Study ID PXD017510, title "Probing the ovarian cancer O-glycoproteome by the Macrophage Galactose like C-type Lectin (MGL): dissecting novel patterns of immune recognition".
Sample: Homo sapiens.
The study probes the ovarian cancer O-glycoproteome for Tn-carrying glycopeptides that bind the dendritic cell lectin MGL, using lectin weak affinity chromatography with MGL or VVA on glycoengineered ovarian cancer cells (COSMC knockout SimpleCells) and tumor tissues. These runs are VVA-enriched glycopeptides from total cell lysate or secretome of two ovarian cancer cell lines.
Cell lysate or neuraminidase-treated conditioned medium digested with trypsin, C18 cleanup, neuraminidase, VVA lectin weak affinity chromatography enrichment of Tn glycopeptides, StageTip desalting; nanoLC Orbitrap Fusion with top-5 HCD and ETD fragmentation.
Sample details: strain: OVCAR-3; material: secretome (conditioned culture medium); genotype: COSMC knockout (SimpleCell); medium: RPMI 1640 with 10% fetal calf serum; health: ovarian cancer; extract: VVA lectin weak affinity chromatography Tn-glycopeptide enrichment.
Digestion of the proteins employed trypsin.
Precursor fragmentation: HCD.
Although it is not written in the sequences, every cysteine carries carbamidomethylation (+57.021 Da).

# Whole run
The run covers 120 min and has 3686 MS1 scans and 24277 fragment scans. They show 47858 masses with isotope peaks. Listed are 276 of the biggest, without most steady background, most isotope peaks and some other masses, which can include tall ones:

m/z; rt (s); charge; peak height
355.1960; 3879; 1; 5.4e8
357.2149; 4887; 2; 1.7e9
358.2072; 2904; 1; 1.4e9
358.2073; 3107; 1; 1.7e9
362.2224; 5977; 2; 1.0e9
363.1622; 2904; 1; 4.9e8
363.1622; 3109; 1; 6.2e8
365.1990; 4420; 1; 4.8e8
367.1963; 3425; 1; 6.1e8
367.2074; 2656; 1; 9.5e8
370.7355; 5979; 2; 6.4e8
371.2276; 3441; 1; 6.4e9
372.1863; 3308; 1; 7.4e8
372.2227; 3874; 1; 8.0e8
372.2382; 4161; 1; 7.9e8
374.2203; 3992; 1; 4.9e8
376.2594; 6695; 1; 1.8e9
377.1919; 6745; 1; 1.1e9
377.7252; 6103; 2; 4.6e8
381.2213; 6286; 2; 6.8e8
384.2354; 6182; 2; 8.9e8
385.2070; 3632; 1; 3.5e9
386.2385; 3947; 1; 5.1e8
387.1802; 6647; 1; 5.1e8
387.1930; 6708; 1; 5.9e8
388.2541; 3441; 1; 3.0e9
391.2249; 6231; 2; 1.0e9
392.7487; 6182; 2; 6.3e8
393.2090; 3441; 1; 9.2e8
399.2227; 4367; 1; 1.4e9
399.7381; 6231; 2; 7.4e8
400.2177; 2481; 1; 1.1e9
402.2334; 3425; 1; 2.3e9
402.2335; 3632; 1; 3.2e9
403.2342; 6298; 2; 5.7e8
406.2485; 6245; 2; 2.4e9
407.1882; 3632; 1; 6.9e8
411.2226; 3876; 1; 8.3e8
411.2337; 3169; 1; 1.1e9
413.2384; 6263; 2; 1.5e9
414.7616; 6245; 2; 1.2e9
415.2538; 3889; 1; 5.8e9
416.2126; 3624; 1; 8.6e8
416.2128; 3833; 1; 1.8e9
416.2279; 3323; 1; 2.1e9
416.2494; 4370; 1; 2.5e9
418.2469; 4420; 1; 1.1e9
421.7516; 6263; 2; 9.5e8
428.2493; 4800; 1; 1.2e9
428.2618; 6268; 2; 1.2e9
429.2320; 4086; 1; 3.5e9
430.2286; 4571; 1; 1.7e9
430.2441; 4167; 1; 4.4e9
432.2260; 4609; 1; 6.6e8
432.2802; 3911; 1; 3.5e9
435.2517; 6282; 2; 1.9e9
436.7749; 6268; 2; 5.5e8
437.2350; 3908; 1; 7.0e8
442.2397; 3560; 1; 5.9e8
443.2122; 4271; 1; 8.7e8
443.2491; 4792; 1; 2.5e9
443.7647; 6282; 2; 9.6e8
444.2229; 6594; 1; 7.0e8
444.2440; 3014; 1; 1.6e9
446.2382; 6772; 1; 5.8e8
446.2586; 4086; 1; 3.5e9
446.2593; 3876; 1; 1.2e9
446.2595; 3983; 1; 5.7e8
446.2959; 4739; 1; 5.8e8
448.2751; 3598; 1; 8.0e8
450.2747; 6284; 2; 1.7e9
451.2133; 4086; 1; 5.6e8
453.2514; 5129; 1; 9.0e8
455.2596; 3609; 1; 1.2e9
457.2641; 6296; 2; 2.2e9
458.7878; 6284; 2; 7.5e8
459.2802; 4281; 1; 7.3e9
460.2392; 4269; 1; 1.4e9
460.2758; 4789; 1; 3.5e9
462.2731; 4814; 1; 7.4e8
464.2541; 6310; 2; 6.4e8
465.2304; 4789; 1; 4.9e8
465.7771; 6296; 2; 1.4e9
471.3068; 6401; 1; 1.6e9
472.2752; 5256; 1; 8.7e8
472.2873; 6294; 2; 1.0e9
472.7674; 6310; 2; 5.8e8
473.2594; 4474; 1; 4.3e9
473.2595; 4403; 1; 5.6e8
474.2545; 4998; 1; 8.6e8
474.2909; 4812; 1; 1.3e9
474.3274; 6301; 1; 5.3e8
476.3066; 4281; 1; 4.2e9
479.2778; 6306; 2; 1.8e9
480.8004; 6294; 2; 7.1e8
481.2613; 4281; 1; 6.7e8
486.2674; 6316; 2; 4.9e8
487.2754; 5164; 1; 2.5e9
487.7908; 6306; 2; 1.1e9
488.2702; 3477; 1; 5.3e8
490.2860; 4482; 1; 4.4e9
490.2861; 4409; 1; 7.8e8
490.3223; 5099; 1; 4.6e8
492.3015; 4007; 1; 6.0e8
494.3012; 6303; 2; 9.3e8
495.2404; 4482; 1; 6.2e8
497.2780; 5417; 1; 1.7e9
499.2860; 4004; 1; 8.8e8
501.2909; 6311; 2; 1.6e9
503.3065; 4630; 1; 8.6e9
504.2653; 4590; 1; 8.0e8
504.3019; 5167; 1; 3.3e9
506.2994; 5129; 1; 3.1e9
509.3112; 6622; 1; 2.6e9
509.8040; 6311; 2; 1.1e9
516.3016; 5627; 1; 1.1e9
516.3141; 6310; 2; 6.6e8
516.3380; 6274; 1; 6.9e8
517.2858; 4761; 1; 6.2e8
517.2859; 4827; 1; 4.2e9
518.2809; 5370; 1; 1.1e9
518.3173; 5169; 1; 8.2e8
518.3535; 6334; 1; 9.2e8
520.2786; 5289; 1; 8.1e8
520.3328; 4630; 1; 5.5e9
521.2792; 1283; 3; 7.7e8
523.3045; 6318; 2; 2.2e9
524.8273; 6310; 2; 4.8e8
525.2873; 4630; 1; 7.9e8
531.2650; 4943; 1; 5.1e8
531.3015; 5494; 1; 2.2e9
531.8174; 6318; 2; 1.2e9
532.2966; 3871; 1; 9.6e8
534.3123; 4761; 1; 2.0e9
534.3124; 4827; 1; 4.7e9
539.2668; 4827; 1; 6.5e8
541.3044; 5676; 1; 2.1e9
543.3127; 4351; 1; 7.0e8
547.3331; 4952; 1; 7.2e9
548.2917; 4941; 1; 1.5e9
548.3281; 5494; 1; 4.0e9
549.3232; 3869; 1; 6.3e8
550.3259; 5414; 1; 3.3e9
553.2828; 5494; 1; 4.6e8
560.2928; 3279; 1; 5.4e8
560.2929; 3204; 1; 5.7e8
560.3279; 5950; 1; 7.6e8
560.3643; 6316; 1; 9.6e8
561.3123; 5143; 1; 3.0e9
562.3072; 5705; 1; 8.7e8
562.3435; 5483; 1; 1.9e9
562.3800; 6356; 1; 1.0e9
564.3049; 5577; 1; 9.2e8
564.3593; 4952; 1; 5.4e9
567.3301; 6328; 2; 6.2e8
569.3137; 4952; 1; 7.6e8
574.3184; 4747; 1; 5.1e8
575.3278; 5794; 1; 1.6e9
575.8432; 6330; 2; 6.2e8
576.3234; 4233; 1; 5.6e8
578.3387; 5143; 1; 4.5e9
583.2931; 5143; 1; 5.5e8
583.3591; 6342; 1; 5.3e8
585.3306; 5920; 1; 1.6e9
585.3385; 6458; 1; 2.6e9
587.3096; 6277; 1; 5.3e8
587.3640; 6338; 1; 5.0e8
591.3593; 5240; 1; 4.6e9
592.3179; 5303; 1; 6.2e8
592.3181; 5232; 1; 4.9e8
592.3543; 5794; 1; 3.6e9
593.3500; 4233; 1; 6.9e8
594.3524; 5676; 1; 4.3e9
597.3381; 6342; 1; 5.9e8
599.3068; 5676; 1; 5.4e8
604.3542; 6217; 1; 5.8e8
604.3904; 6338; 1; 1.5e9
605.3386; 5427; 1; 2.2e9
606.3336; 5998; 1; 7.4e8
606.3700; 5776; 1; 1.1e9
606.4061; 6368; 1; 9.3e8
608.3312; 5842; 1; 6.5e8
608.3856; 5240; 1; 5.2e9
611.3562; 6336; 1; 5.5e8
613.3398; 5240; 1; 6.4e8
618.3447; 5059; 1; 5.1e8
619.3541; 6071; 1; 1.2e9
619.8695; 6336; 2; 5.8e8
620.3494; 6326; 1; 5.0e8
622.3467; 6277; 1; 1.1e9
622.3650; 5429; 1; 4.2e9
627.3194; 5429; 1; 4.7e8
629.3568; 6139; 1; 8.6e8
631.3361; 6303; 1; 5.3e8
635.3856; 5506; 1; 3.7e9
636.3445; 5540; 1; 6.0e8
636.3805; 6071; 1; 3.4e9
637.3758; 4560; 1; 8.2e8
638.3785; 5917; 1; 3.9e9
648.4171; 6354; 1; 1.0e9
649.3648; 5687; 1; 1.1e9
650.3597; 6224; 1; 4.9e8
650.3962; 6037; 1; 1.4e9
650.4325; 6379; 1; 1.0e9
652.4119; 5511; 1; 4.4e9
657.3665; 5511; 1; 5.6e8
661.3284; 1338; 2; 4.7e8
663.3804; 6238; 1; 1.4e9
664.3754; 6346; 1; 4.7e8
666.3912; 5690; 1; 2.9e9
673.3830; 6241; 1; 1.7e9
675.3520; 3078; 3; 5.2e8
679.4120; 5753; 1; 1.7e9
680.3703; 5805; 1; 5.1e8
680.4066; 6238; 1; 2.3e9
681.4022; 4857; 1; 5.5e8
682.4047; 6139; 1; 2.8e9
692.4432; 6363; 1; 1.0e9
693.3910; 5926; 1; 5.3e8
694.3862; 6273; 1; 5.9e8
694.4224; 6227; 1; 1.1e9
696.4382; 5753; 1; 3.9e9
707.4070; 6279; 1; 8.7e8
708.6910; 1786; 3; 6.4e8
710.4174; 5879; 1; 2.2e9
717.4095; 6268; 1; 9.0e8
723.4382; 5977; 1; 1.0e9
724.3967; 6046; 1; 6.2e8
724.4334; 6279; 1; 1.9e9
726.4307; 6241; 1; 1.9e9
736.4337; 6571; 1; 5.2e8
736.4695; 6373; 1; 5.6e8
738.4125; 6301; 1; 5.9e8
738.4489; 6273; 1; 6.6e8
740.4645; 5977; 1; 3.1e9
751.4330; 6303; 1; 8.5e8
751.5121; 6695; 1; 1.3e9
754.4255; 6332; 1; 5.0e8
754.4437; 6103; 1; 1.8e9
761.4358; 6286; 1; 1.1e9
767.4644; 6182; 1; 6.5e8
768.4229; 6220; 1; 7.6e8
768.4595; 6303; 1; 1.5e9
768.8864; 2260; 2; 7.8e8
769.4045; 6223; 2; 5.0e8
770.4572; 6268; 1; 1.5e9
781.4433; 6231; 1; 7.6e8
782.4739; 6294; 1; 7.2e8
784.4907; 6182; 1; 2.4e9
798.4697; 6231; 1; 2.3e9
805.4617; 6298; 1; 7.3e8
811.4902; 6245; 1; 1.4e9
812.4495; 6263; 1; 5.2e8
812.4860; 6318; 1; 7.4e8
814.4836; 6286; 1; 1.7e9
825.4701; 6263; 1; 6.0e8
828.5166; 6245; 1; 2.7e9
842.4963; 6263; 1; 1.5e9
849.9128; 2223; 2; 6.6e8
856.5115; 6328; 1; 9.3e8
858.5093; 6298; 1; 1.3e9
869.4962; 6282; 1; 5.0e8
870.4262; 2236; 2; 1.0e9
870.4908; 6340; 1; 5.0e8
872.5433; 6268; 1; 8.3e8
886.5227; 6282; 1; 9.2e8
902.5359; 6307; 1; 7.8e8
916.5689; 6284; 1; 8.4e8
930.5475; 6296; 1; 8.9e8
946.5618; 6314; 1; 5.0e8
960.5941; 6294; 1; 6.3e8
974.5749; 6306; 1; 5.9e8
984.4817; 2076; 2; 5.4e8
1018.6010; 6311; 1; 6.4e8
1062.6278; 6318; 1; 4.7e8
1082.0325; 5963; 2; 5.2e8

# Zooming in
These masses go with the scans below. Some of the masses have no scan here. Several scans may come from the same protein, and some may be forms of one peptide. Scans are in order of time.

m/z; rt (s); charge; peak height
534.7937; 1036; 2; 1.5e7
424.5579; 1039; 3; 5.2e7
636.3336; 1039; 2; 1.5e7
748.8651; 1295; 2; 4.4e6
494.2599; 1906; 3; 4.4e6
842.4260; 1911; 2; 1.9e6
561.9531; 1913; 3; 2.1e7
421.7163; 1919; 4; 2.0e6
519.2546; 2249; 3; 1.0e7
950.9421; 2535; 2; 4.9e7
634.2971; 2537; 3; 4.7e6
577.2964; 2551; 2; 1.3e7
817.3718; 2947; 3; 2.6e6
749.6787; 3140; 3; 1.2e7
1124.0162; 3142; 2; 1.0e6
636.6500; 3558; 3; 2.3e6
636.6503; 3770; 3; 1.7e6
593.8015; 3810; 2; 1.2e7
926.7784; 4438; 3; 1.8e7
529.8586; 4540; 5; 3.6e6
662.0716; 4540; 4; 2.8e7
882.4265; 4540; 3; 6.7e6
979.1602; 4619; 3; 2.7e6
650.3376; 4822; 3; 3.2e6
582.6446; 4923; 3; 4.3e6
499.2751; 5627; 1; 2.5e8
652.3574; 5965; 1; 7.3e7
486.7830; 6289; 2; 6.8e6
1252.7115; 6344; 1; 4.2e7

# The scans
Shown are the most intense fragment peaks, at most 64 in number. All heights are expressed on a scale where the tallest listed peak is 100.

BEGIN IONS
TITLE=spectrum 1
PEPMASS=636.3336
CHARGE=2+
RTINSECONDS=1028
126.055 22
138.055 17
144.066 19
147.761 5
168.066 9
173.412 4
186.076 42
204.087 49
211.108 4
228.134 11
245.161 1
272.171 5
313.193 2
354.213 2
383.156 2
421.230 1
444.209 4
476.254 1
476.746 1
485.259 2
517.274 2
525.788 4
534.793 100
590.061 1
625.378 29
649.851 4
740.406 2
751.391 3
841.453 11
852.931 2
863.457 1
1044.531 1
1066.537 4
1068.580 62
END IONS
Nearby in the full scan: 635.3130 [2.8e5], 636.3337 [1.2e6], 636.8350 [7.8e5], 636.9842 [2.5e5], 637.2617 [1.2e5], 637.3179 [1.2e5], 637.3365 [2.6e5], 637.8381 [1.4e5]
Annotated peaks: 272.171 is y2, 625.378 is y5, 313.193 is y5^2, 740.406 is y6, 841.453 is y7, 421.230 is y7^2, 485.259 is y8^2, 228.134 is b2, 444.209 is b4, 476.254 is y8-H2O^2, 476.746 is y8-NH3^2, 211.108 is b2-NH3, 138.055 is HexNAc fragment oxonium, 144.066 is HexNAc fragment oxonium, 168.066 is HexNAc-2H2O oxonium, 186.076 is HexNAc-H2O oxonium, 204.087 is HexNAc oxonium, 534.793 is Y0^2, 1068.580 is Y0, 354.213 is int PQK
Top candidate: VQT(O-HexNAc1)DPQKPR, probability 0.90

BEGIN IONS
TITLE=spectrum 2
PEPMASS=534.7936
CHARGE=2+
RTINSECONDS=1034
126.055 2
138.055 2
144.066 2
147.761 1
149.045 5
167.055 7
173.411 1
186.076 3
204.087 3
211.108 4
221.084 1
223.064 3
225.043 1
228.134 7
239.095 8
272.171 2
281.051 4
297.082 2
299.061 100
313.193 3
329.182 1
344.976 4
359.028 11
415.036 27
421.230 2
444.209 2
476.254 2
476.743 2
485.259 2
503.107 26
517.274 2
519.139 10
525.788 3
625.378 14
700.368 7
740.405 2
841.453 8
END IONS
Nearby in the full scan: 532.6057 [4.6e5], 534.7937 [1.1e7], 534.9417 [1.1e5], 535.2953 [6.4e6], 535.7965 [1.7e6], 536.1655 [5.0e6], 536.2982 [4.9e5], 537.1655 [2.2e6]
Annotated peaks: 272.171 is y2, 625.378 is y5, 313.193 is y5^2, 740.405 is y6, 841.453 is y7, 421.230 is y7^2, 485.259 is y8^2, 228.134 is b2, 329.182 is b3, 444.209 is b4, 476.254 is y8-H2O^2, 476.743 is y8-NH3^2, 211.108 is b2-NH3, 525.788 is precursor-H2O^2
Top candidate: VQTDPQKPR, probability 0.98

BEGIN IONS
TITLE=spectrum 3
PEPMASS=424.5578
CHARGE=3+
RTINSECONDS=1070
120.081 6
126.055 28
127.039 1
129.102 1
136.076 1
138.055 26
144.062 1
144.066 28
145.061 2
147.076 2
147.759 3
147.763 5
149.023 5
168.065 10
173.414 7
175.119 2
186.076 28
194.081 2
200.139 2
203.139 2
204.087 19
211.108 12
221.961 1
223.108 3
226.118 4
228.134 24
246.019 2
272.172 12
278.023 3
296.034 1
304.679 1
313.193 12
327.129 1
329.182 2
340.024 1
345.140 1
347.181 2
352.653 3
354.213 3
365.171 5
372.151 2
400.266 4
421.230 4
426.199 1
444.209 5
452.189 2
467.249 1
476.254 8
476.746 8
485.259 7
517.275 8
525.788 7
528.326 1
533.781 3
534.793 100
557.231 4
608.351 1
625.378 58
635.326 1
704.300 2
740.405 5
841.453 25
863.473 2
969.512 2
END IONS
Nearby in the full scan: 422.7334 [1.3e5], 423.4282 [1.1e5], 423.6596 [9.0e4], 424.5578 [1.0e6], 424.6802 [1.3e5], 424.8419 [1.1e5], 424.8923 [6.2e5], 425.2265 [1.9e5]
Annotated peaks: 175.119 is y1, 272.172 is y2, 400.266 is y3, 528.326 is y4, 625.378 is y5, 313.193 is y5^2, 740.405 is y6, 841.453 is y7, 421.230 is y7^2, 969.512 is y8, 485.259 is y8^2, 228.134 is b2, 329.182 is b3, 444.209 is b4, 608.351 is y5-NH3, 304.679 is y5-NH3^2, 476.254 is y8-H2O^2, 476.746 is y8-NH3^2, 211.108 is b2-NH3, 426.199 is b4-H2O, 200.139 is a2, 138.055 is HexNAc fragment oxonium, 144.066 is HexNAc fragment oxonium, 168.065 is HexNAc-2H2O oxonium, 186.076 is HexNAc-H2O oxonium, 204.087 is HexNAc oxonium, 534.793 is Y0^2, 226.118 is int PQ, 327.129 is int QTD-H2O, 345.140 is int QTD, 354.213 is int PQK
Top candidate: VQT(O-HexNAc1)DPQKPR, probability 0.90

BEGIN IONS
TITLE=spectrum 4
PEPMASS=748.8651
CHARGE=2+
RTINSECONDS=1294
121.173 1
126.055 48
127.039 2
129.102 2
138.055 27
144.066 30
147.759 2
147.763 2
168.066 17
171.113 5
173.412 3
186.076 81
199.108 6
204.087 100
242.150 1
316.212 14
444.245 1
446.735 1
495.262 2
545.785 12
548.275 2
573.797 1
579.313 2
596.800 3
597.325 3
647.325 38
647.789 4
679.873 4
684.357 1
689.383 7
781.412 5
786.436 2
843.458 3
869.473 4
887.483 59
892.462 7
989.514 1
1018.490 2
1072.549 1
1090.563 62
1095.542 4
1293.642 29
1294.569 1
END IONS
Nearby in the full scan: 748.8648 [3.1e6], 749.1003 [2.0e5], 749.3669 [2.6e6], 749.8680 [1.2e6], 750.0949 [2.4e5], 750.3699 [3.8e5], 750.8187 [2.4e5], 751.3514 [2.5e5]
Annotated peaks: 689.383 is y7, 786.436 is y8, 199.108 is b2, 597.325 is b6, 684.357 is b7, 129.102 is y1-H2O, 579.313 is b6-H2O, 171.113 is a2, 138.055 is HexNAc fragment oxonium, 144.066 is HexNAc fragment oxonium, 168.066 is HexNAc-2H2O oxonium, 186.076 is HexNAc-H2O oxonium, 204.087 is HexNAc oxonium, 444.245 is Y0^2, 545.785 is Y1^2, 887.483 is Y0, 1090.563 is Y1
Top candidate: TPPTTVSGK plus O-linked sugar of composition HexNAc3 (+609.238 Da), site not determined, probability 0.90

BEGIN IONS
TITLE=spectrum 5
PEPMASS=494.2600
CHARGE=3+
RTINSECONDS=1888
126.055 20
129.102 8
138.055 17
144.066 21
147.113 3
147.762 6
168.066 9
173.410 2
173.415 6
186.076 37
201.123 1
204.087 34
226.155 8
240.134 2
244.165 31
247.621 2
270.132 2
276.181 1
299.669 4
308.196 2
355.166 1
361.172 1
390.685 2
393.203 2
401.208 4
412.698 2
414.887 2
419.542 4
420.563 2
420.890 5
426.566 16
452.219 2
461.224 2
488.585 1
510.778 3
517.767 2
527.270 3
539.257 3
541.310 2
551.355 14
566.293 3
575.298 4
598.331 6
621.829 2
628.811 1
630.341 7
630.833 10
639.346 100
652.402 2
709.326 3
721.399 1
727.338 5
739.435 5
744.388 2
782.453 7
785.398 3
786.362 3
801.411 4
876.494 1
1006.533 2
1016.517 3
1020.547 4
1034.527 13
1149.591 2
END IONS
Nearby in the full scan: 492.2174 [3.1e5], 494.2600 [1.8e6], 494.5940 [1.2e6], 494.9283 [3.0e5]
Annotated peaks: 147.113 is y1, 244.165 is y2, 551.355 is y5, 276.181 is y5^2, 652.402 is y6, 739.435 is y7, 876.494 is y8, 1020.547 is y10, 510.778 is y10^2, 1149.591 is y11, 575.298 is y11^2, 539.257 is b5, 270.132 is b5^2, 727.338 is b7, 412.698 is b8^2, 461.224 is b9^2, 1034.527 is b10, 517.767 is b10^2, 566.293 is b11^2, 129.102 is y1-H2O, 226.155 is y2-H2O, 240.134 is b2-H2O, 709.326 is b7-H2O, 355.166 is b7-H2O^2, 452.219 is b9-H2O^2, 1016.517 is b10-H2O, 1006.533 is a10, 138.055 is HexNAc fragment oxonium, 144.066 is HexNAc fragment oxonium, 168.066 is HexNAc-2H2O oxonium, 186.076 is HexNAc-H2O oxonium, 204.087 is HexNAc oxonium, 426.566 is Y0^3, 639.346 is Y0^2, 308.196 is int PPL
Top candidate: KESGHSTPPLPK and O-linked sugar of composition HexNAc1 (+203.079 Da), position not fixed by the fragments, probability 0.90

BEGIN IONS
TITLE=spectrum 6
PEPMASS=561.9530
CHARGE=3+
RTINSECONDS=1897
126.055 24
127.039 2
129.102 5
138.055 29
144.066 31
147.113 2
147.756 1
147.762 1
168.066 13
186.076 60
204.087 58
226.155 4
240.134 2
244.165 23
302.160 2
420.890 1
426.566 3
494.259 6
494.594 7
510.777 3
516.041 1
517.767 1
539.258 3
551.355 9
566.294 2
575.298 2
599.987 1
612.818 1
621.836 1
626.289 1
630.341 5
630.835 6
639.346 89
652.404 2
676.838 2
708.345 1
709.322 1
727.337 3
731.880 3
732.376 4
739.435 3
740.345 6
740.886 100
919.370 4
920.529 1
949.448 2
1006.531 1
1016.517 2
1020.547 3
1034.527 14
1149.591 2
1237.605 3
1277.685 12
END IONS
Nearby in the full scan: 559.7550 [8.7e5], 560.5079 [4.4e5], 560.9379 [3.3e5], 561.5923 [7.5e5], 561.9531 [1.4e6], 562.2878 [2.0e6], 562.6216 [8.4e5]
Annotated peaks: 147.113 is y1, 244.165 is y2, 551.355 is y5, 652.404 is y6, 739.435 is y7, 1020.547 is y10, 510.777 is y10^2, 1149.591 is y11, 575.298 is y11^2, 539.258 is b5, 626.289 is b6, 727.337 is b7, 1034.527 is b10, 517.767 is b10^2, 566.294 is b11^2, 129.102 is y1-H2O, 226.155 is y2-H2O, 240.134 is b2-H2O, 709.322 is b7-H2O, 1016.517 is b10-H2O, 1006.531 is a10, 138.055 is HexNAc fragment oxonium, 144.066 is HexNAc fragment oxonium, 168.066 is HexNAc-2H2O oxonium, 186.076 is HexNAc-H2O oxonium, 204.087 is HexNAc oxonium, 426.566 is Y0^3, 494.259 is Y1^3, 639.346 is Y0^2, 740.886 is Y1^2, 1277.685 is Y0, 494.594 is Y1^3 13C
Top candidate: KESGHSTPPLPK + O-linked sugar of composition HexNAc2 (+406.159 Da) (site open), probability 0.90

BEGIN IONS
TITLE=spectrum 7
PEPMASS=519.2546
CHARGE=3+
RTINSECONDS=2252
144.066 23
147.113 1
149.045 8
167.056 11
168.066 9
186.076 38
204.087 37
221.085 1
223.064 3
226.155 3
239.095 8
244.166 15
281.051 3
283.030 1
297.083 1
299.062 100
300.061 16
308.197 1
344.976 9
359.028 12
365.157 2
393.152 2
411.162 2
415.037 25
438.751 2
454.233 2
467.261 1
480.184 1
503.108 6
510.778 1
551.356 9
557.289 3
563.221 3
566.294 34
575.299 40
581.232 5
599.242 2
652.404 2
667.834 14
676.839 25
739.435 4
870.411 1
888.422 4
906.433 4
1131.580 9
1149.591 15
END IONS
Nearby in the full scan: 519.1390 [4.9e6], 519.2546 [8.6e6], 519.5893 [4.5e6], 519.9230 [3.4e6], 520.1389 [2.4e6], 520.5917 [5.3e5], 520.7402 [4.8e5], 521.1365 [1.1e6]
Annotated peaks: no assignments
Top candidate: not identified

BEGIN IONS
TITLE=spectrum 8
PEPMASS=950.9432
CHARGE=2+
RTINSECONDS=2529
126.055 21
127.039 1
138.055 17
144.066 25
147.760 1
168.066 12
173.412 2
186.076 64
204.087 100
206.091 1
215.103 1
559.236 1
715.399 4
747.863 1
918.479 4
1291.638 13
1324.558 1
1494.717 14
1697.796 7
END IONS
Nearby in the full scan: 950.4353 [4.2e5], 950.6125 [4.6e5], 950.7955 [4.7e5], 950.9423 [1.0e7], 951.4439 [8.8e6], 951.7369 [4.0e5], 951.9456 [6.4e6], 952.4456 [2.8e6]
Annotated peaks: no assignments
Top candidate: unassigned

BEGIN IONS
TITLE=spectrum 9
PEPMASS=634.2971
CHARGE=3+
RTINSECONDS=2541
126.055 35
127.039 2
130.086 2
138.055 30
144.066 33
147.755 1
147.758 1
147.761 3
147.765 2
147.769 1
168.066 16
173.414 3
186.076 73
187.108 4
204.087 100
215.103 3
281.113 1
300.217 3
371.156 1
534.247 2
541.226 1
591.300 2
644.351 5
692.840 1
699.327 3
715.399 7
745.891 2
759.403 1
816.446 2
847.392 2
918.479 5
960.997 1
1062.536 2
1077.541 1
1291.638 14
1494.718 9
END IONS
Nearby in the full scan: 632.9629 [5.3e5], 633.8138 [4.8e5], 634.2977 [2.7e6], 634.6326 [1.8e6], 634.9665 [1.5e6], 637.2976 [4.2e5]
Annotated peaks: no assignments
Top candidate: none found

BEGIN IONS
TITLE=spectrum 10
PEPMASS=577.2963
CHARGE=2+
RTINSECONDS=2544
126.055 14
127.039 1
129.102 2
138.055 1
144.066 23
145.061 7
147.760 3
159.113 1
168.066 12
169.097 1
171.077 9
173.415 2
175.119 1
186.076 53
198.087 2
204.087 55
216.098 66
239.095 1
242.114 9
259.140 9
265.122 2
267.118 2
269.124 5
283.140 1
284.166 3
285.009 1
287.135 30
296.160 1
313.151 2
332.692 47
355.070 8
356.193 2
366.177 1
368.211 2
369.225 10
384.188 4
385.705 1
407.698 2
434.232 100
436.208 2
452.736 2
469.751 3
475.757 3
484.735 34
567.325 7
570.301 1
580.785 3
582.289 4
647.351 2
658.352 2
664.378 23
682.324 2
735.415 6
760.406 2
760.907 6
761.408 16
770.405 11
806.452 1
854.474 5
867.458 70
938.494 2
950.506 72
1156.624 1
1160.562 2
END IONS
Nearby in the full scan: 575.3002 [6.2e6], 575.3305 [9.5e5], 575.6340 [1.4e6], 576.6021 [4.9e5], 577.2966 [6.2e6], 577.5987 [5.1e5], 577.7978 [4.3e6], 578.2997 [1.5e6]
Annotated peaks: 175.119 is y1, 369.225 is y3, 770.405 is y5, 385.705 is y5^2, 867.458 is y6, 434.232 is y6^2, 938.494 is y7, 469.751 is y7^2, 145.061 is b2, 216.098 is b3, 287.135 is b4, 384.188 is b5, 198.087 is b3-H2O, 269.124 is b4-H2O, 366.177 is b5-H2O, 259.140 is a4, 356.193 is a5, 169.097 is int AP
Top candidate: SGAAPPT(hexnac)PPR, probability 0.85

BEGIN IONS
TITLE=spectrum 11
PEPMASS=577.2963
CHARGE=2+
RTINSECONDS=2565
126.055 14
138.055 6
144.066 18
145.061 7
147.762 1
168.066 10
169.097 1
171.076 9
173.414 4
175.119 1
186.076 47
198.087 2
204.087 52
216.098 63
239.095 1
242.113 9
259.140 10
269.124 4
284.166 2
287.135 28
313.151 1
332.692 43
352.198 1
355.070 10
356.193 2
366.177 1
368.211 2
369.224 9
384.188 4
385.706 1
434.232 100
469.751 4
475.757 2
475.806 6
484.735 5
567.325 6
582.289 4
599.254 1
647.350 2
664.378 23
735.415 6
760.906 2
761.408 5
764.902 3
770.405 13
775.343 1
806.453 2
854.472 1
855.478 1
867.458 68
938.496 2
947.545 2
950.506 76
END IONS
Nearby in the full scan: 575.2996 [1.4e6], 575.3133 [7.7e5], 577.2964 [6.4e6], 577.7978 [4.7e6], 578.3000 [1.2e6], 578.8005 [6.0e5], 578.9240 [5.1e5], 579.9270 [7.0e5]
Annotated peaks: 175.119 is y1, 369.224 is y3, 567.325 is y5, 284.166 is y5^2, 664.378 is y6, 332.692 is y6^2, 735.415 is y7, 368.211 is y7^2, 806.453 is y8, 145.061 is b2, 216.098 is b3, 287.135 is b4, 384.188 is b5, 582.289 is b7, 352.198 is y3-NH3, 647.350 is y6-NH3, 198.087 is b3-H2O, 269.124 is b4-H2O, 366.177 is b5-H2O, 259.140 is a4, 356.193 is a5, 138.055 is HexNAc fragment oxonium, 144.066 is HexNAc fragment oxonium, 168.066 is HexNAc-2H2O oxonium, 186.076 is HexNAc-H2O oxonium, 204.087 is HexNAc oxonium, 475.757 is Y0^2, 950.506 is Y0, 169.097 is int AP
Top candidate: SGAAPPTPPR + O-linked sugar of composition HexNAc1 (+203.079 Da) (site open), probability 0.90

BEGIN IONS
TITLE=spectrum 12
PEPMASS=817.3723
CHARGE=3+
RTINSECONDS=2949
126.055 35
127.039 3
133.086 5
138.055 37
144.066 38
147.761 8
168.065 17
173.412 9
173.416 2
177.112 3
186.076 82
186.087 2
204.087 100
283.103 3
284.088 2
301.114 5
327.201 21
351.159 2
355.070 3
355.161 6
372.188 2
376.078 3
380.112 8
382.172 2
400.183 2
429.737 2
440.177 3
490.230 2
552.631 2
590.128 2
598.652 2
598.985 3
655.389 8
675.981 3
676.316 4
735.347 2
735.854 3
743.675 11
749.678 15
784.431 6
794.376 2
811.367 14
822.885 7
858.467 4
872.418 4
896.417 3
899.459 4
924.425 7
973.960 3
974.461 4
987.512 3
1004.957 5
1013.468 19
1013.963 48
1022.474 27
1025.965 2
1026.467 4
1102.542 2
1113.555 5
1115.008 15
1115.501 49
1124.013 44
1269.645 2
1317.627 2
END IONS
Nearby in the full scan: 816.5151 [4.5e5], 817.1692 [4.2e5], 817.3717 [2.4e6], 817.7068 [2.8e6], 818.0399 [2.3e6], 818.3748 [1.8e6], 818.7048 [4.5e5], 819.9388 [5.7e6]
Annotated peaks: 858.467 is y6, 429.737 is y6^2, 987.512 is y7, 1102.542 is y8, 1025.965 is y16^2, 186.087 is b2, 301.114 is b3, 400.183 is b4, 1124.013 is y18-H2O^2, 283.103 is b3-H2O, 284.088 is b3-NH3, 382.172 is b4-H2O, 440.177 is b5-NH3, 372.188 is a4, 811.367 is precursor-H2O^3, 1026.467 is y16^2 13C
Top candidate: QGDVGGT(hexnac)CGVVDDEPRPT(hexnac)GK, probability 0.35

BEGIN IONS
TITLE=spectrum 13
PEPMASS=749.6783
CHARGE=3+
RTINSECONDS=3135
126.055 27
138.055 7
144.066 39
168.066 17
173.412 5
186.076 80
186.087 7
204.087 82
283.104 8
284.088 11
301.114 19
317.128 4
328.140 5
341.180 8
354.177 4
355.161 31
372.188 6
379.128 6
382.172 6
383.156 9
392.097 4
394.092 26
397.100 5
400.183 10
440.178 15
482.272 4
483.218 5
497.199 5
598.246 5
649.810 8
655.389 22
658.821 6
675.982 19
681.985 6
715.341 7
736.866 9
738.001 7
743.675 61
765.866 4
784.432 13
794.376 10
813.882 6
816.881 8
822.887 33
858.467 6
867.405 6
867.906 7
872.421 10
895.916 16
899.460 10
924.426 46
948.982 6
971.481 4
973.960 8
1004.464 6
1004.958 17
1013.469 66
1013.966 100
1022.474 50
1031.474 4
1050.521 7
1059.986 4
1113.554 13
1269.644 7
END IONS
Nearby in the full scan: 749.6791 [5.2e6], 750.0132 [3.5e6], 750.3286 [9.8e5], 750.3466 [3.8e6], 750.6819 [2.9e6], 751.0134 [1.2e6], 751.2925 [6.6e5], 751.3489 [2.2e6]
Annotated peaks: 655.389 is y6, 784.432 is y7, 899.460 is y8, 1113.554 is y10, 1269.644 is y12, 715.341 is y13^2, 765.866 is y14^2, 794.376 is y15^2, 822.887 is y16^2, 872.421 is y17^2, 186.087 is b2, 301.114 is b3, 400.183 is b4, 813.882 is y16-H2O^2, 283.104 is b3-H2O, 284.088 is b3-NH3, 382.172 is b4-H2O, 383.156 is b4-NH3, 440.178 is b5-NH3, 497.199 is b6-NH3, 598.246 is b7-NH3, 372.188 is a4, 138.055 is HexNAc fragment oxonium, 144.066 is HexNAc fragment oxonium, 168.066 is HexNAc-2H2O oxonium, 186.076 is HexNAc-H2O oxonium, 204.087 is HexNAc oxonium, 681.985 is Y0^3, 1022.474 is Y0^2, 317.128 is int CGV
Top candidate: QGDVGGTCGVVDDEPRPTGK plus O-linked sugar of composition HexNAc1 (+203.079 Da), site not determined, probability 0.90

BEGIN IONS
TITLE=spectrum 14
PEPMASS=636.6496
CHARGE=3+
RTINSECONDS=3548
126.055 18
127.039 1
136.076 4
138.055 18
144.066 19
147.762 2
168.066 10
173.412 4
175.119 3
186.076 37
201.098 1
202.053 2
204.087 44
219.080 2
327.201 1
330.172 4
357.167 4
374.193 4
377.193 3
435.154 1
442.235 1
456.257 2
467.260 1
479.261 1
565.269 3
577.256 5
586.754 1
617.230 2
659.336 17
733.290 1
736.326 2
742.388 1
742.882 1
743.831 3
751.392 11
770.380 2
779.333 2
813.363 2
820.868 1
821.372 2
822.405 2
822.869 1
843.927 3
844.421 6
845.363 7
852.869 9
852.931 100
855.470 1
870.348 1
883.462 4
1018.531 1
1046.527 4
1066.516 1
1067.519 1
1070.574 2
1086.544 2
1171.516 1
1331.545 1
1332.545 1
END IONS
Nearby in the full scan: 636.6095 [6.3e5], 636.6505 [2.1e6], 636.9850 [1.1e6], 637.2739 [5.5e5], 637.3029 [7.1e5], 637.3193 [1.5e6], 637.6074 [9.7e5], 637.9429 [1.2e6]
Annotated peaks: no assignments
Top candidate: no peptide assigned

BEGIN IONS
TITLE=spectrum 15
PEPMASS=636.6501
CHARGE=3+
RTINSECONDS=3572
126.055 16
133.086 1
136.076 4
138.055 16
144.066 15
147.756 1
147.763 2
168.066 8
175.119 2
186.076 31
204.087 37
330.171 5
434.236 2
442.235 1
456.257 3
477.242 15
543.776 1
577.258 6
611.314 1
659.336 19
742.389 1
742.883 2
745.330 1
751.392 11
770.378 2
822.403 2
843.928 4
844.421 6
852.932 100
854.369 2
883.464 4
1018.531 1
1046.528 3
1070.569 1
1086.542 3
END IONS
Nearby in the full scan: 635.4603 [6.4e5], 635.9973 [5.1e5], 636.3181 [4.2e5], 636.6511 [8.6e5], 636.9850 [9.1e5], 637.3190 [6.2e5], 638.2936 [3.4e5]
Annotated peaks: no assignments
Top candidate: none found

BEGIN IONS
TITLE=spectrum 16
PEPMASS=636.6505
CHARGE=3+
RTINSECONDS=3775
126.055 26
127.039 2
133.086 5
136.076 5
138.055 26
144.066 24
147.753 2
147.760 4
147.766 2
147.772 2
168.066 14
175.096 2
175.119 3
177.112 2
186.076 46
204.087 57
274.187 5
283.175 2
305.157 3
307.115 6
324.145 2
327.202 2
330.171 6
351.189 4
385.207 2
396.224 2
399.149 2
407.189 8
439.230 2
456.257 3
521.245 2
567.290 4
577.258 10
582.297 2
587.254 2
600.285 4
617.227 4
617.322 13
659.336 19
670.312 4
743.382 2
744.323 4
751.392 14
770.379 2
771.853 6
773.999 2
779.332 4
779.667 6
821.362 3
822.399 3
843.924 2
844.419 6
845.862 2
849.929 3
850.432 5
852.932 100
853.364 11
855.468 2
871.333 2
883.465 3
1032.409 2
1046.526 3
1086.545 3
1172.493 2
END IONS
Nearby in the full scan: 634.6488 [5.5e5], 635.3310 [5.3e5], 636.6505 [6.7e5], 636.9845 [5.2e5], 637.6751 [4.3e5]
Annotated peaks: no assignments
Top candidate: none found

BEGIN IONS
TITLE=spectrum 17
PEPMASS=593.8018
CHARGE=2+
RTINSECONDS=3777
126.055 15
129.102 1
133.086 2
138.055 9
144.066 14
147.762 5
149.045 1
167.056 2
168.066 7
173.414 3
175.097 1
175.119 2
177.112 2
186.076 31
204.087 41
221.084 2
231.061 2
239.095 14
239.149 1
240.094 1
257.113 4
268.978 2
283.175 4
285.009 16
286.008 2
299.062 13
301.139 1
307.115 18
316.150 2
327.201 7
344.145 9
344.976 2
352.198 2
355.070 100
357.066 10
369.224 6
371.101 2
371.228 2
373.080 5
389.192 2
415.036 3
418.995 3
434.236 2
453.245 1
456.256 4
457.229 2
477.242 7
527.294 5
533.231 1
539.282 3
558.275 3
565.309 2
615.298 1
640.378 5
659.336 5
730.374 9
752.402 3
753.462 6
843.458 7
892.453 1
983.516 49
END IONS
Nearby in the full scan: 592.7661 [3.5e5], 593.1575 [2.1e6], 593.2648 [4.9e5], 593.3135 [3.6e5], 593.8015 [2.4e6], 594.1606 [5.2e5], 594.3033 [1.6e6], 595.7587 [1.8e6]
Annotated peaks: no assignments
Top candidate: none found

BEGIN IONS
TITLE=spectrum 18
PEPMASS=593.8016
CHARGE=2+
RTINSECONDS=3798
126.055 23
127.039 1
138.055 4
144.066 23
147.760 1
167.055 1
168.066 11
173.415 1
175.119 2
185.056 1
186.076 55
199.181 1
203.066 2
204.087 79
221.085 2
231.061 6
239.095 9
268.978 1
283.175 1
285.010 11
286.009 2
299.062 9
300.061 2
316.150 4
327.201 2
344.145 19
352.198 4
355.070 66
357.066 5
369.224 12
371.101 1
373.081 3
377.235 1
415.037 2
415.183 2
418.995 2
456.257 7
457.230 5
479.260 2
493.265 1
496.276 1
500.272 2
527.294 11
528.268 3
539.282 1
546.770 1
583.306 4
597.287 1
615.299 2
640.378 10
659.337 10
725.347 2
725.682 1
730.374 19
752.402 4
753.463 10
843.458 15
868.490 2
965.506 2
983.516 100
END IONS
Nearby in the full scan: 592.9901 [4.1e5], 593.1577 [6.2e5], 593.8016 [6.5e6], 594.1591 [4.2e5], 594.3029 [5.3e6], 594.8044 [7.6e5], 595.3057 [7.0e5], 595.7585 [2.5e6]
Annotated peaks: no assignments
Top candidate: no reliable match

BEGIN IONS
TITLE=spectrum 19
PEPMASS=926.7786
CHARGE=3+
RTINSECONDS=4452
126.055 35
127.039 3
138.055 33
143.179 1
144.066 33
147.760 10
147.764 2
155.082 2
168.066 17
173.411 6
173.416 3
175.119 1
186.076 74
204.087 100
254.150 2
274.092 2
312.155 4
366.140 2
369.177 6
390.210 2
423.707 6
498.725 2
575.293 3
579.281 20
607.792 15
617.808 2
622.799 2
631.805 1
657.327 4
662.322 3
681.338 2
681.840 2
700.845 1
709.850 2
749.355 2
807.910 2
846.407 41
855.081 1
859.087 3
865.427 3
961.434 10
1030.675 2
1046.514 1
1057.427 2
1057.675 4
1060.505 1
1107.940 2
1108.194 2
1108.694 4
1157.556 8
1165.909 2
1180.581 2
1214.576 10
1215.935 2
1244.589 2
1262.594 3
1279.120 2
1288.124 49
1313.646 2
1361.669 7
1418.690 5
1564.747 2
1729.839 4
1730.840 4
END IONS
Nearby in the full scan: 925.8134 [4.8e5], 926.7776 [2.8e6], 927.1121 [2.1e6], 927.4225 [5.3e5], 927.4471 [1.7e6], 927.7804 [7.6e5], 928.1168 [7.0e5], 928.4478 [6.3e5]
Annotated peaks: 175.119 is y1, 390.210 is y3, 575.293 is y5, 662.322 is y6, 749.355 is y7, 846.407 is y8, 423.707 is y8^2, 961.434 is y9, 1060.505 is y10, 1157.556 is y11, 579.281 is y11^2, 1214.576 is y12, 607.792 is y12^2, 1313.646 is y13, 657.327 is y13^2, 1180.581 is y23^2, 1564.747 is b14, 254.150 is int VGP, 312.155 is int PVD, 369.177 is int GPVD
Top candidate: AGS(hexnac)PTAPVHDESLVGPVDPSSGQQSR, probability 0.30 or AGSPT(hexnac)APVHDESLVGPVDPSSGQQSR, probability 0.05

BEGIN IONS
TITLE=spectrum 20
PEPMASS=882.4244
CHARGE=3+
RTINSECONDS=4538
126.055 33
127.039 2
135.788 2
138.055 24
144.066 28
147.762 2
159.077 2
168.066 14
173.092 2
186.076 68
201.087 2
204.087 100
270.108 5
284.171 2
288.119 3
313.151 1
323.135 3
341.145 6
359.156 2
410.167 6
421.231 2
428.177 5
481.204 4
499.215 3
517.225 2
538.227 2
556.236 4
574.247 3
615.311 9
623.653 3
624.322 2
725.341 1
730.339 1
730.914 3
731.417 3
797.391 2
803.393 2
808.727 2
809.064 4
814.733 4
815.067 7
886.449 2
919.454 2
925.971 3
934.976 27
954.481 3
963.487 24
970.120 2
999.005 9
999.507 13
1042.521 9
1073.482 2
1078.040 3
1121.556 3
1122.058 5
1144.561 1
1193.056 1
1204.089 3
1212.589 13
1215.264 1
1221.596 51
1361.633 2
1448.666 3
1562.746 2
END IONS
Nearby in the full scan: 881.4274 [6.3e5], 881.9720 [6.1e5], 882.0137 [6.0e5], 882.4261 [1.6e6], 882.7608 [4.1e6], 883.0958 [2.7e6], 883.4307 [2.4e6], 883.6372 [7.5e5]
Annotated peaks: 284.171 is y2, 421.231 is y3, 615.311 is y5, 730.339 is y6, 1361.633 is y12, 1448.666 is y13, 886.449 is y16^2, 934.976 is y17^2, 963.487 is y18^2, 999.005 is y19^2, 1042.521 is y20^2, 1078.040 is y21^2, 1121.556 is y22^2, 201.087 is b2, 288.119 is b3, 359.156 is b4, 517.225 is b6, 574.247 is b7, 925.971 is y17-H2O^2, 954.481 is y18-H2O^2, 270.108 is b3-H2O, 341.145 is b4-H2O, 428.177 is b5-H2O, 499.215 is b6-H2O, 556.236 is b7-H2O, 173.092 is a2, 138.055 is HexNAc fragment oxonium, 144.066 is HexNAc fragment oxonium, 168.066 is HexNAc-2H2O oxonium, 186.076 is HexNAc-H2O oxonium, 204.087 is HexNAc oxonium, 814.733 is Y0^3, 159.077 is int AS, 313.151 is int SAGP, 815.067 is Y0^3 13C, 999.507 is y19^2 13C, 1122.058 is y22^2 13C
Top candidate: EASASAGPPILSGTCLTVDGHHHK and O-linked sugar of composition HexNAc1 (+203.079 Da), position not fixed by the fragments, probability 0.90

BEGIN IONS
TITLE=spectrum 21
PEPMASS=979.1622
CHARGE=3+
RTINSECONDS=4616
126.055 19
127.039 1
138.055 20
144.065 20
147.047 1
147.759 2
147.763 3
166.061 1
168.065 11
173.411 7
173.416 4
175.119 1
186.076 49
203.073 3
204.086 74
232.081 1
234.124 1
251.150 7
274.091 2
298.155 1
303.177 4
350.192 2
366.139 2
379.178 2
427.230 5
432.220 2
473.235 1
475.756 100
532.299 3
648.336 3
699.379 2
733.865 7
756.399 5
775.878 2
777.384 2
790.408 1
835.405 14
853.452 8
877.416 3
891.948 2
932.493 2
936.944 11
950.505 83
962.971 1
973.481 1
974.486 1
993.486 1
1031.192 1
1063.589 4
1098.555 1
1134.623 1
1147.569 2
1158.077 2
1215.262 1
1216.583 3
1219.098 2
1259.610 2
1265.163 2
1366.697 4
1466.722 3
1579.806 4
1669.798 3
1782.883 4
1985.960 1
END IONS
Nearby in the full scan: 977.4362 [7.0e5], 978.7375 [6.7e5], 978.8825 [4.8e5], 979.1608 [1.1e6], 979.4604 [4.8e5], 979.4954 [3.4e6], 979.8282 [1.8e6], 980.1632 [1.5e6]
Annotated peaks: no assignments
Top candidate: unidentified

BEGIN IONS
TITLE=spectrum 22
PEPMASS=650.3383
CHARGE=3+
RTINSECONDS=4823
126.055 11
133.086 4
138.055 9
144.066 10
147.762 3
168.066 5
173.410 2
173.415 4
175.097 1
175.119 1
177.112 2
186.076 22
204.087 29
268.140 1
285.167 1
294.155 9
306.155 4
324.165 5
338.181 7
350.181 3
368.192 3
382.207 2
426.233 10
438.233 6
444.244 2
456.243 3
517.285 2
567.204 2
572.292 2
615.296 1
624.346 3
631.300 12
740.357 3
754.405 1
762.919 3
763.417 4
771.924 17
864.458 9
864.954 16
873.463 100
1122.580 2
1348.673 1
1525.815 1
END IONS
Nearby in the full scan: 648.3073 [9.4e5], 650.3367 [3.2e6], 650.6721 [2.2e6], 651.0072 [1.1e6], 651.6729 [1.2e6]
Annotated peaks: no assignments
Top candidate: unknown

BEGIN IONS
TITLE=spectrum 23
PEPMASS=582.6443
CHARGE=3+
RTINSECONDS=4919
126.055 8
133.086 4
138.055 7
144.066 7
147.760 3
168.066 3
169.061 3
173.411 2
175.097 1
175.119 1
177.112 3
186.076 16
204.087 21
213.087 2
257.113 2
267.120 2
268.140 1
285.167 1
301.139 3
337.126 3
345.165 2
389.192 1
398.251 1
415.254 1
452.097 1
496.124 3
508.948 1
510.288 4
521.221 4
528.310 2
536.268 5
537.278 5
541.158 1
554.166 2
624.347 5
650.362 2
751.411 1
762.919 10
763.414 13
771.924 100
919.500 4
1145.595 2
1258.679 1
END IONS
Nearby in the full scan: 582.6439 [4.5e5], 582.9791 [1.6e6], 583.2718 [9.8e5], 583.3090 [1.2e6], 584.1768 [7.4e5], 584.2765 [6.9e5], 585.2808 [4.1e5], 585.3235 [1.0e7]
Annotated peaks: 175.119 is y1, 537.278 is y5, 650.362 is y6, 751.411 is y7, 919.500 is y9, 1145.595 is y11, 1258.679 is y12, 285.167 is b2, 398.251 is b3, 624.347 is b5, 268.140 is b2-NH3, 138.055 is HexNAc fragment oxonium, 144.066 is HexNAc fragment oxonium, 168.066 is HexNAc-2H2O oxonium, 186.076 is HexNAc-H2O oxonium, 204.087 is HexNAc oxonium, 771.924 is Y0^2
Top candidate: QRLPEPATLGFSAR plus O-linked sugar of composition HexNAc1 (+203.079 Da), site not determined, probability 0.90

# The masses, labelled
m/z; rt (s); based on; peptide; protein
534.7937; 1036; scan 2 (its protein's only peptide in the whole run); VQTDPQKPR; NPNT (rests on one peptide)
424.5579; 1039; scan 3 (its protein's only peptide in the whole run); VQT(O-HexNAc1)DPQKPR; NPNT (rests on one peptide)
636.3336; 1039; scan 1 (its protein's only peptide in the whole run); VQT(O-HexNAc1)DPQKPR; NPNT (rests on one peptide)
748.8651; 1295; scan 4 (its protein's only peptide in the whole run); TPPTTVSGK + O-linked sugar of composition HexNAc3 (+609.238 Da) (site open); PARM1 (rests on one peptide)
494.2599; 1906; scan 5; KESGHSTPPLPK + O-linked sugar of composition HexNAc1 (+203.079 Da) (site open); NPDC1
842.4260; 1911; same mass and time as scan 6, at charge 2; KESGHSTPPLPK + O-linked sugar of composition HexNAc2 (+406.159 Da) (site open); NPDC1
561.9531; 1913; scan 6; KESGHSTPPLPK, carrying O-linked sugar of composition HexNAc2 (+406.159 Da) at an undetermined site; NPDC1
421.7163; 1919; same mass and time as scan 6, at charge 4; KESGHSTPPLPK with O-linked sugar of composition HexNAc2 (+406.159 Da) (unlocalised); NPDC1
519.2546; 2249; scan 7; not assigned; -
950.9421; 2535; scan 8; not assigned; -
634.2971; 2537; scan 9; not assigned; -
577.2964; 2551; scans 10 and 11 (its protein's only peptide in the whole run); SGAAPPTPPR plus O-linked sugar of composition HexNAc1 (+203.079 Da), site not determined; LTBP2 (rests on one peptide)
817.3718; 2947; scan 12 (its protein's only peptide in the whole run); QGDVGGT(hexnac)CGVVDDEPRPT(hexnac)GK (only a guess); ADAMTS1, if the peptide is right (rests on one peptide)
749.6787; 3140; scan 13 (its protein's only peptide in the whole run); QGDVGGTCGVVDDEPRPTGK and O-linked sugar of composition HexNAc1 (+203.079 Da), position not fixed by the fragments; ADAMTS1 (rests on one peptide)
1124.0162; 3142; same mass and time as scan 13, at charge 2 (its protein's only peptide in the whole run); QGDVGGTCGVVDDEPRPTGK, carrying O-linked sugar of composition HexNAc1 (+203.079 Da) at an undetermined site; ADAMTS1 (rests on one peptide)
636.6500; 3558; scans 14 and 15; not assigned; -
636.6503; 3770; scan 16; not assigned; -
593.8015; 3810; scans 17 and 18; not assigned; -
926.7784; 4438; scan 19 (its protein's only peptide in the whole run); AGS(hexnac)PTAPVHDESLVGPVDPSSGQQSR (only a guess); PTPRJ, if the peptide is right (rests on one peptide)
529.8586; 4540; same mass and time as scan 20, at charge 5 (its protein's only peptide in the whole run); EASASAGPPILSGTCLTVDGHHHK + O-linked sugar of composition HexNAc1 (+203.079 Da) (site open); CRIM1 (rests on one peptide)
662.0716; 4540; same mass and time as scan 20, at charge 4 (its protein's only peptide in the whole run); EASASAGPPILSGTCLTVDGHHHK and O-linked sugar of composition HexNAc1 (+203.079 Da), position not fixed by the fragments; CRIM1 (rests on one peptide)
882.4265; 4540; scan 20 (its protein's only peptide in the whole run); EASASAGPPILSGTCLTVDGHHHK plus O-linked sugar of composition HexNAc1 (+203.079 Da), site not determined; CRIM1 (rests on one peptide)
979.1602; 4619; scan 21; not assigned; -
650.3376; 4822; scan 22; not assigned; -
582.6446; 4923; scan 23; QRLPEPATLGFSAR with O-linked sugar of composition HexNAc1 (+203.079 Da); the site is not settled; NPDC1
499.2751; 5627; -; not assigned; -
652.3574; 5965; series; likely an ethoxylated polymer, in a series 44.026 Da apart in neutral mass; -
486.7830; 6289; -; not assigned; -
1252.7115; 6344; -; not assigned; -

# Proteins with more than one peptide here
- Scans 5, 6 and 23: 2 peptides of Neural proliferation differentiation and control protein 1 (NPDC1, Q9NQX5). These scans cover residues 109-120 and 123-136 of its 325 residues.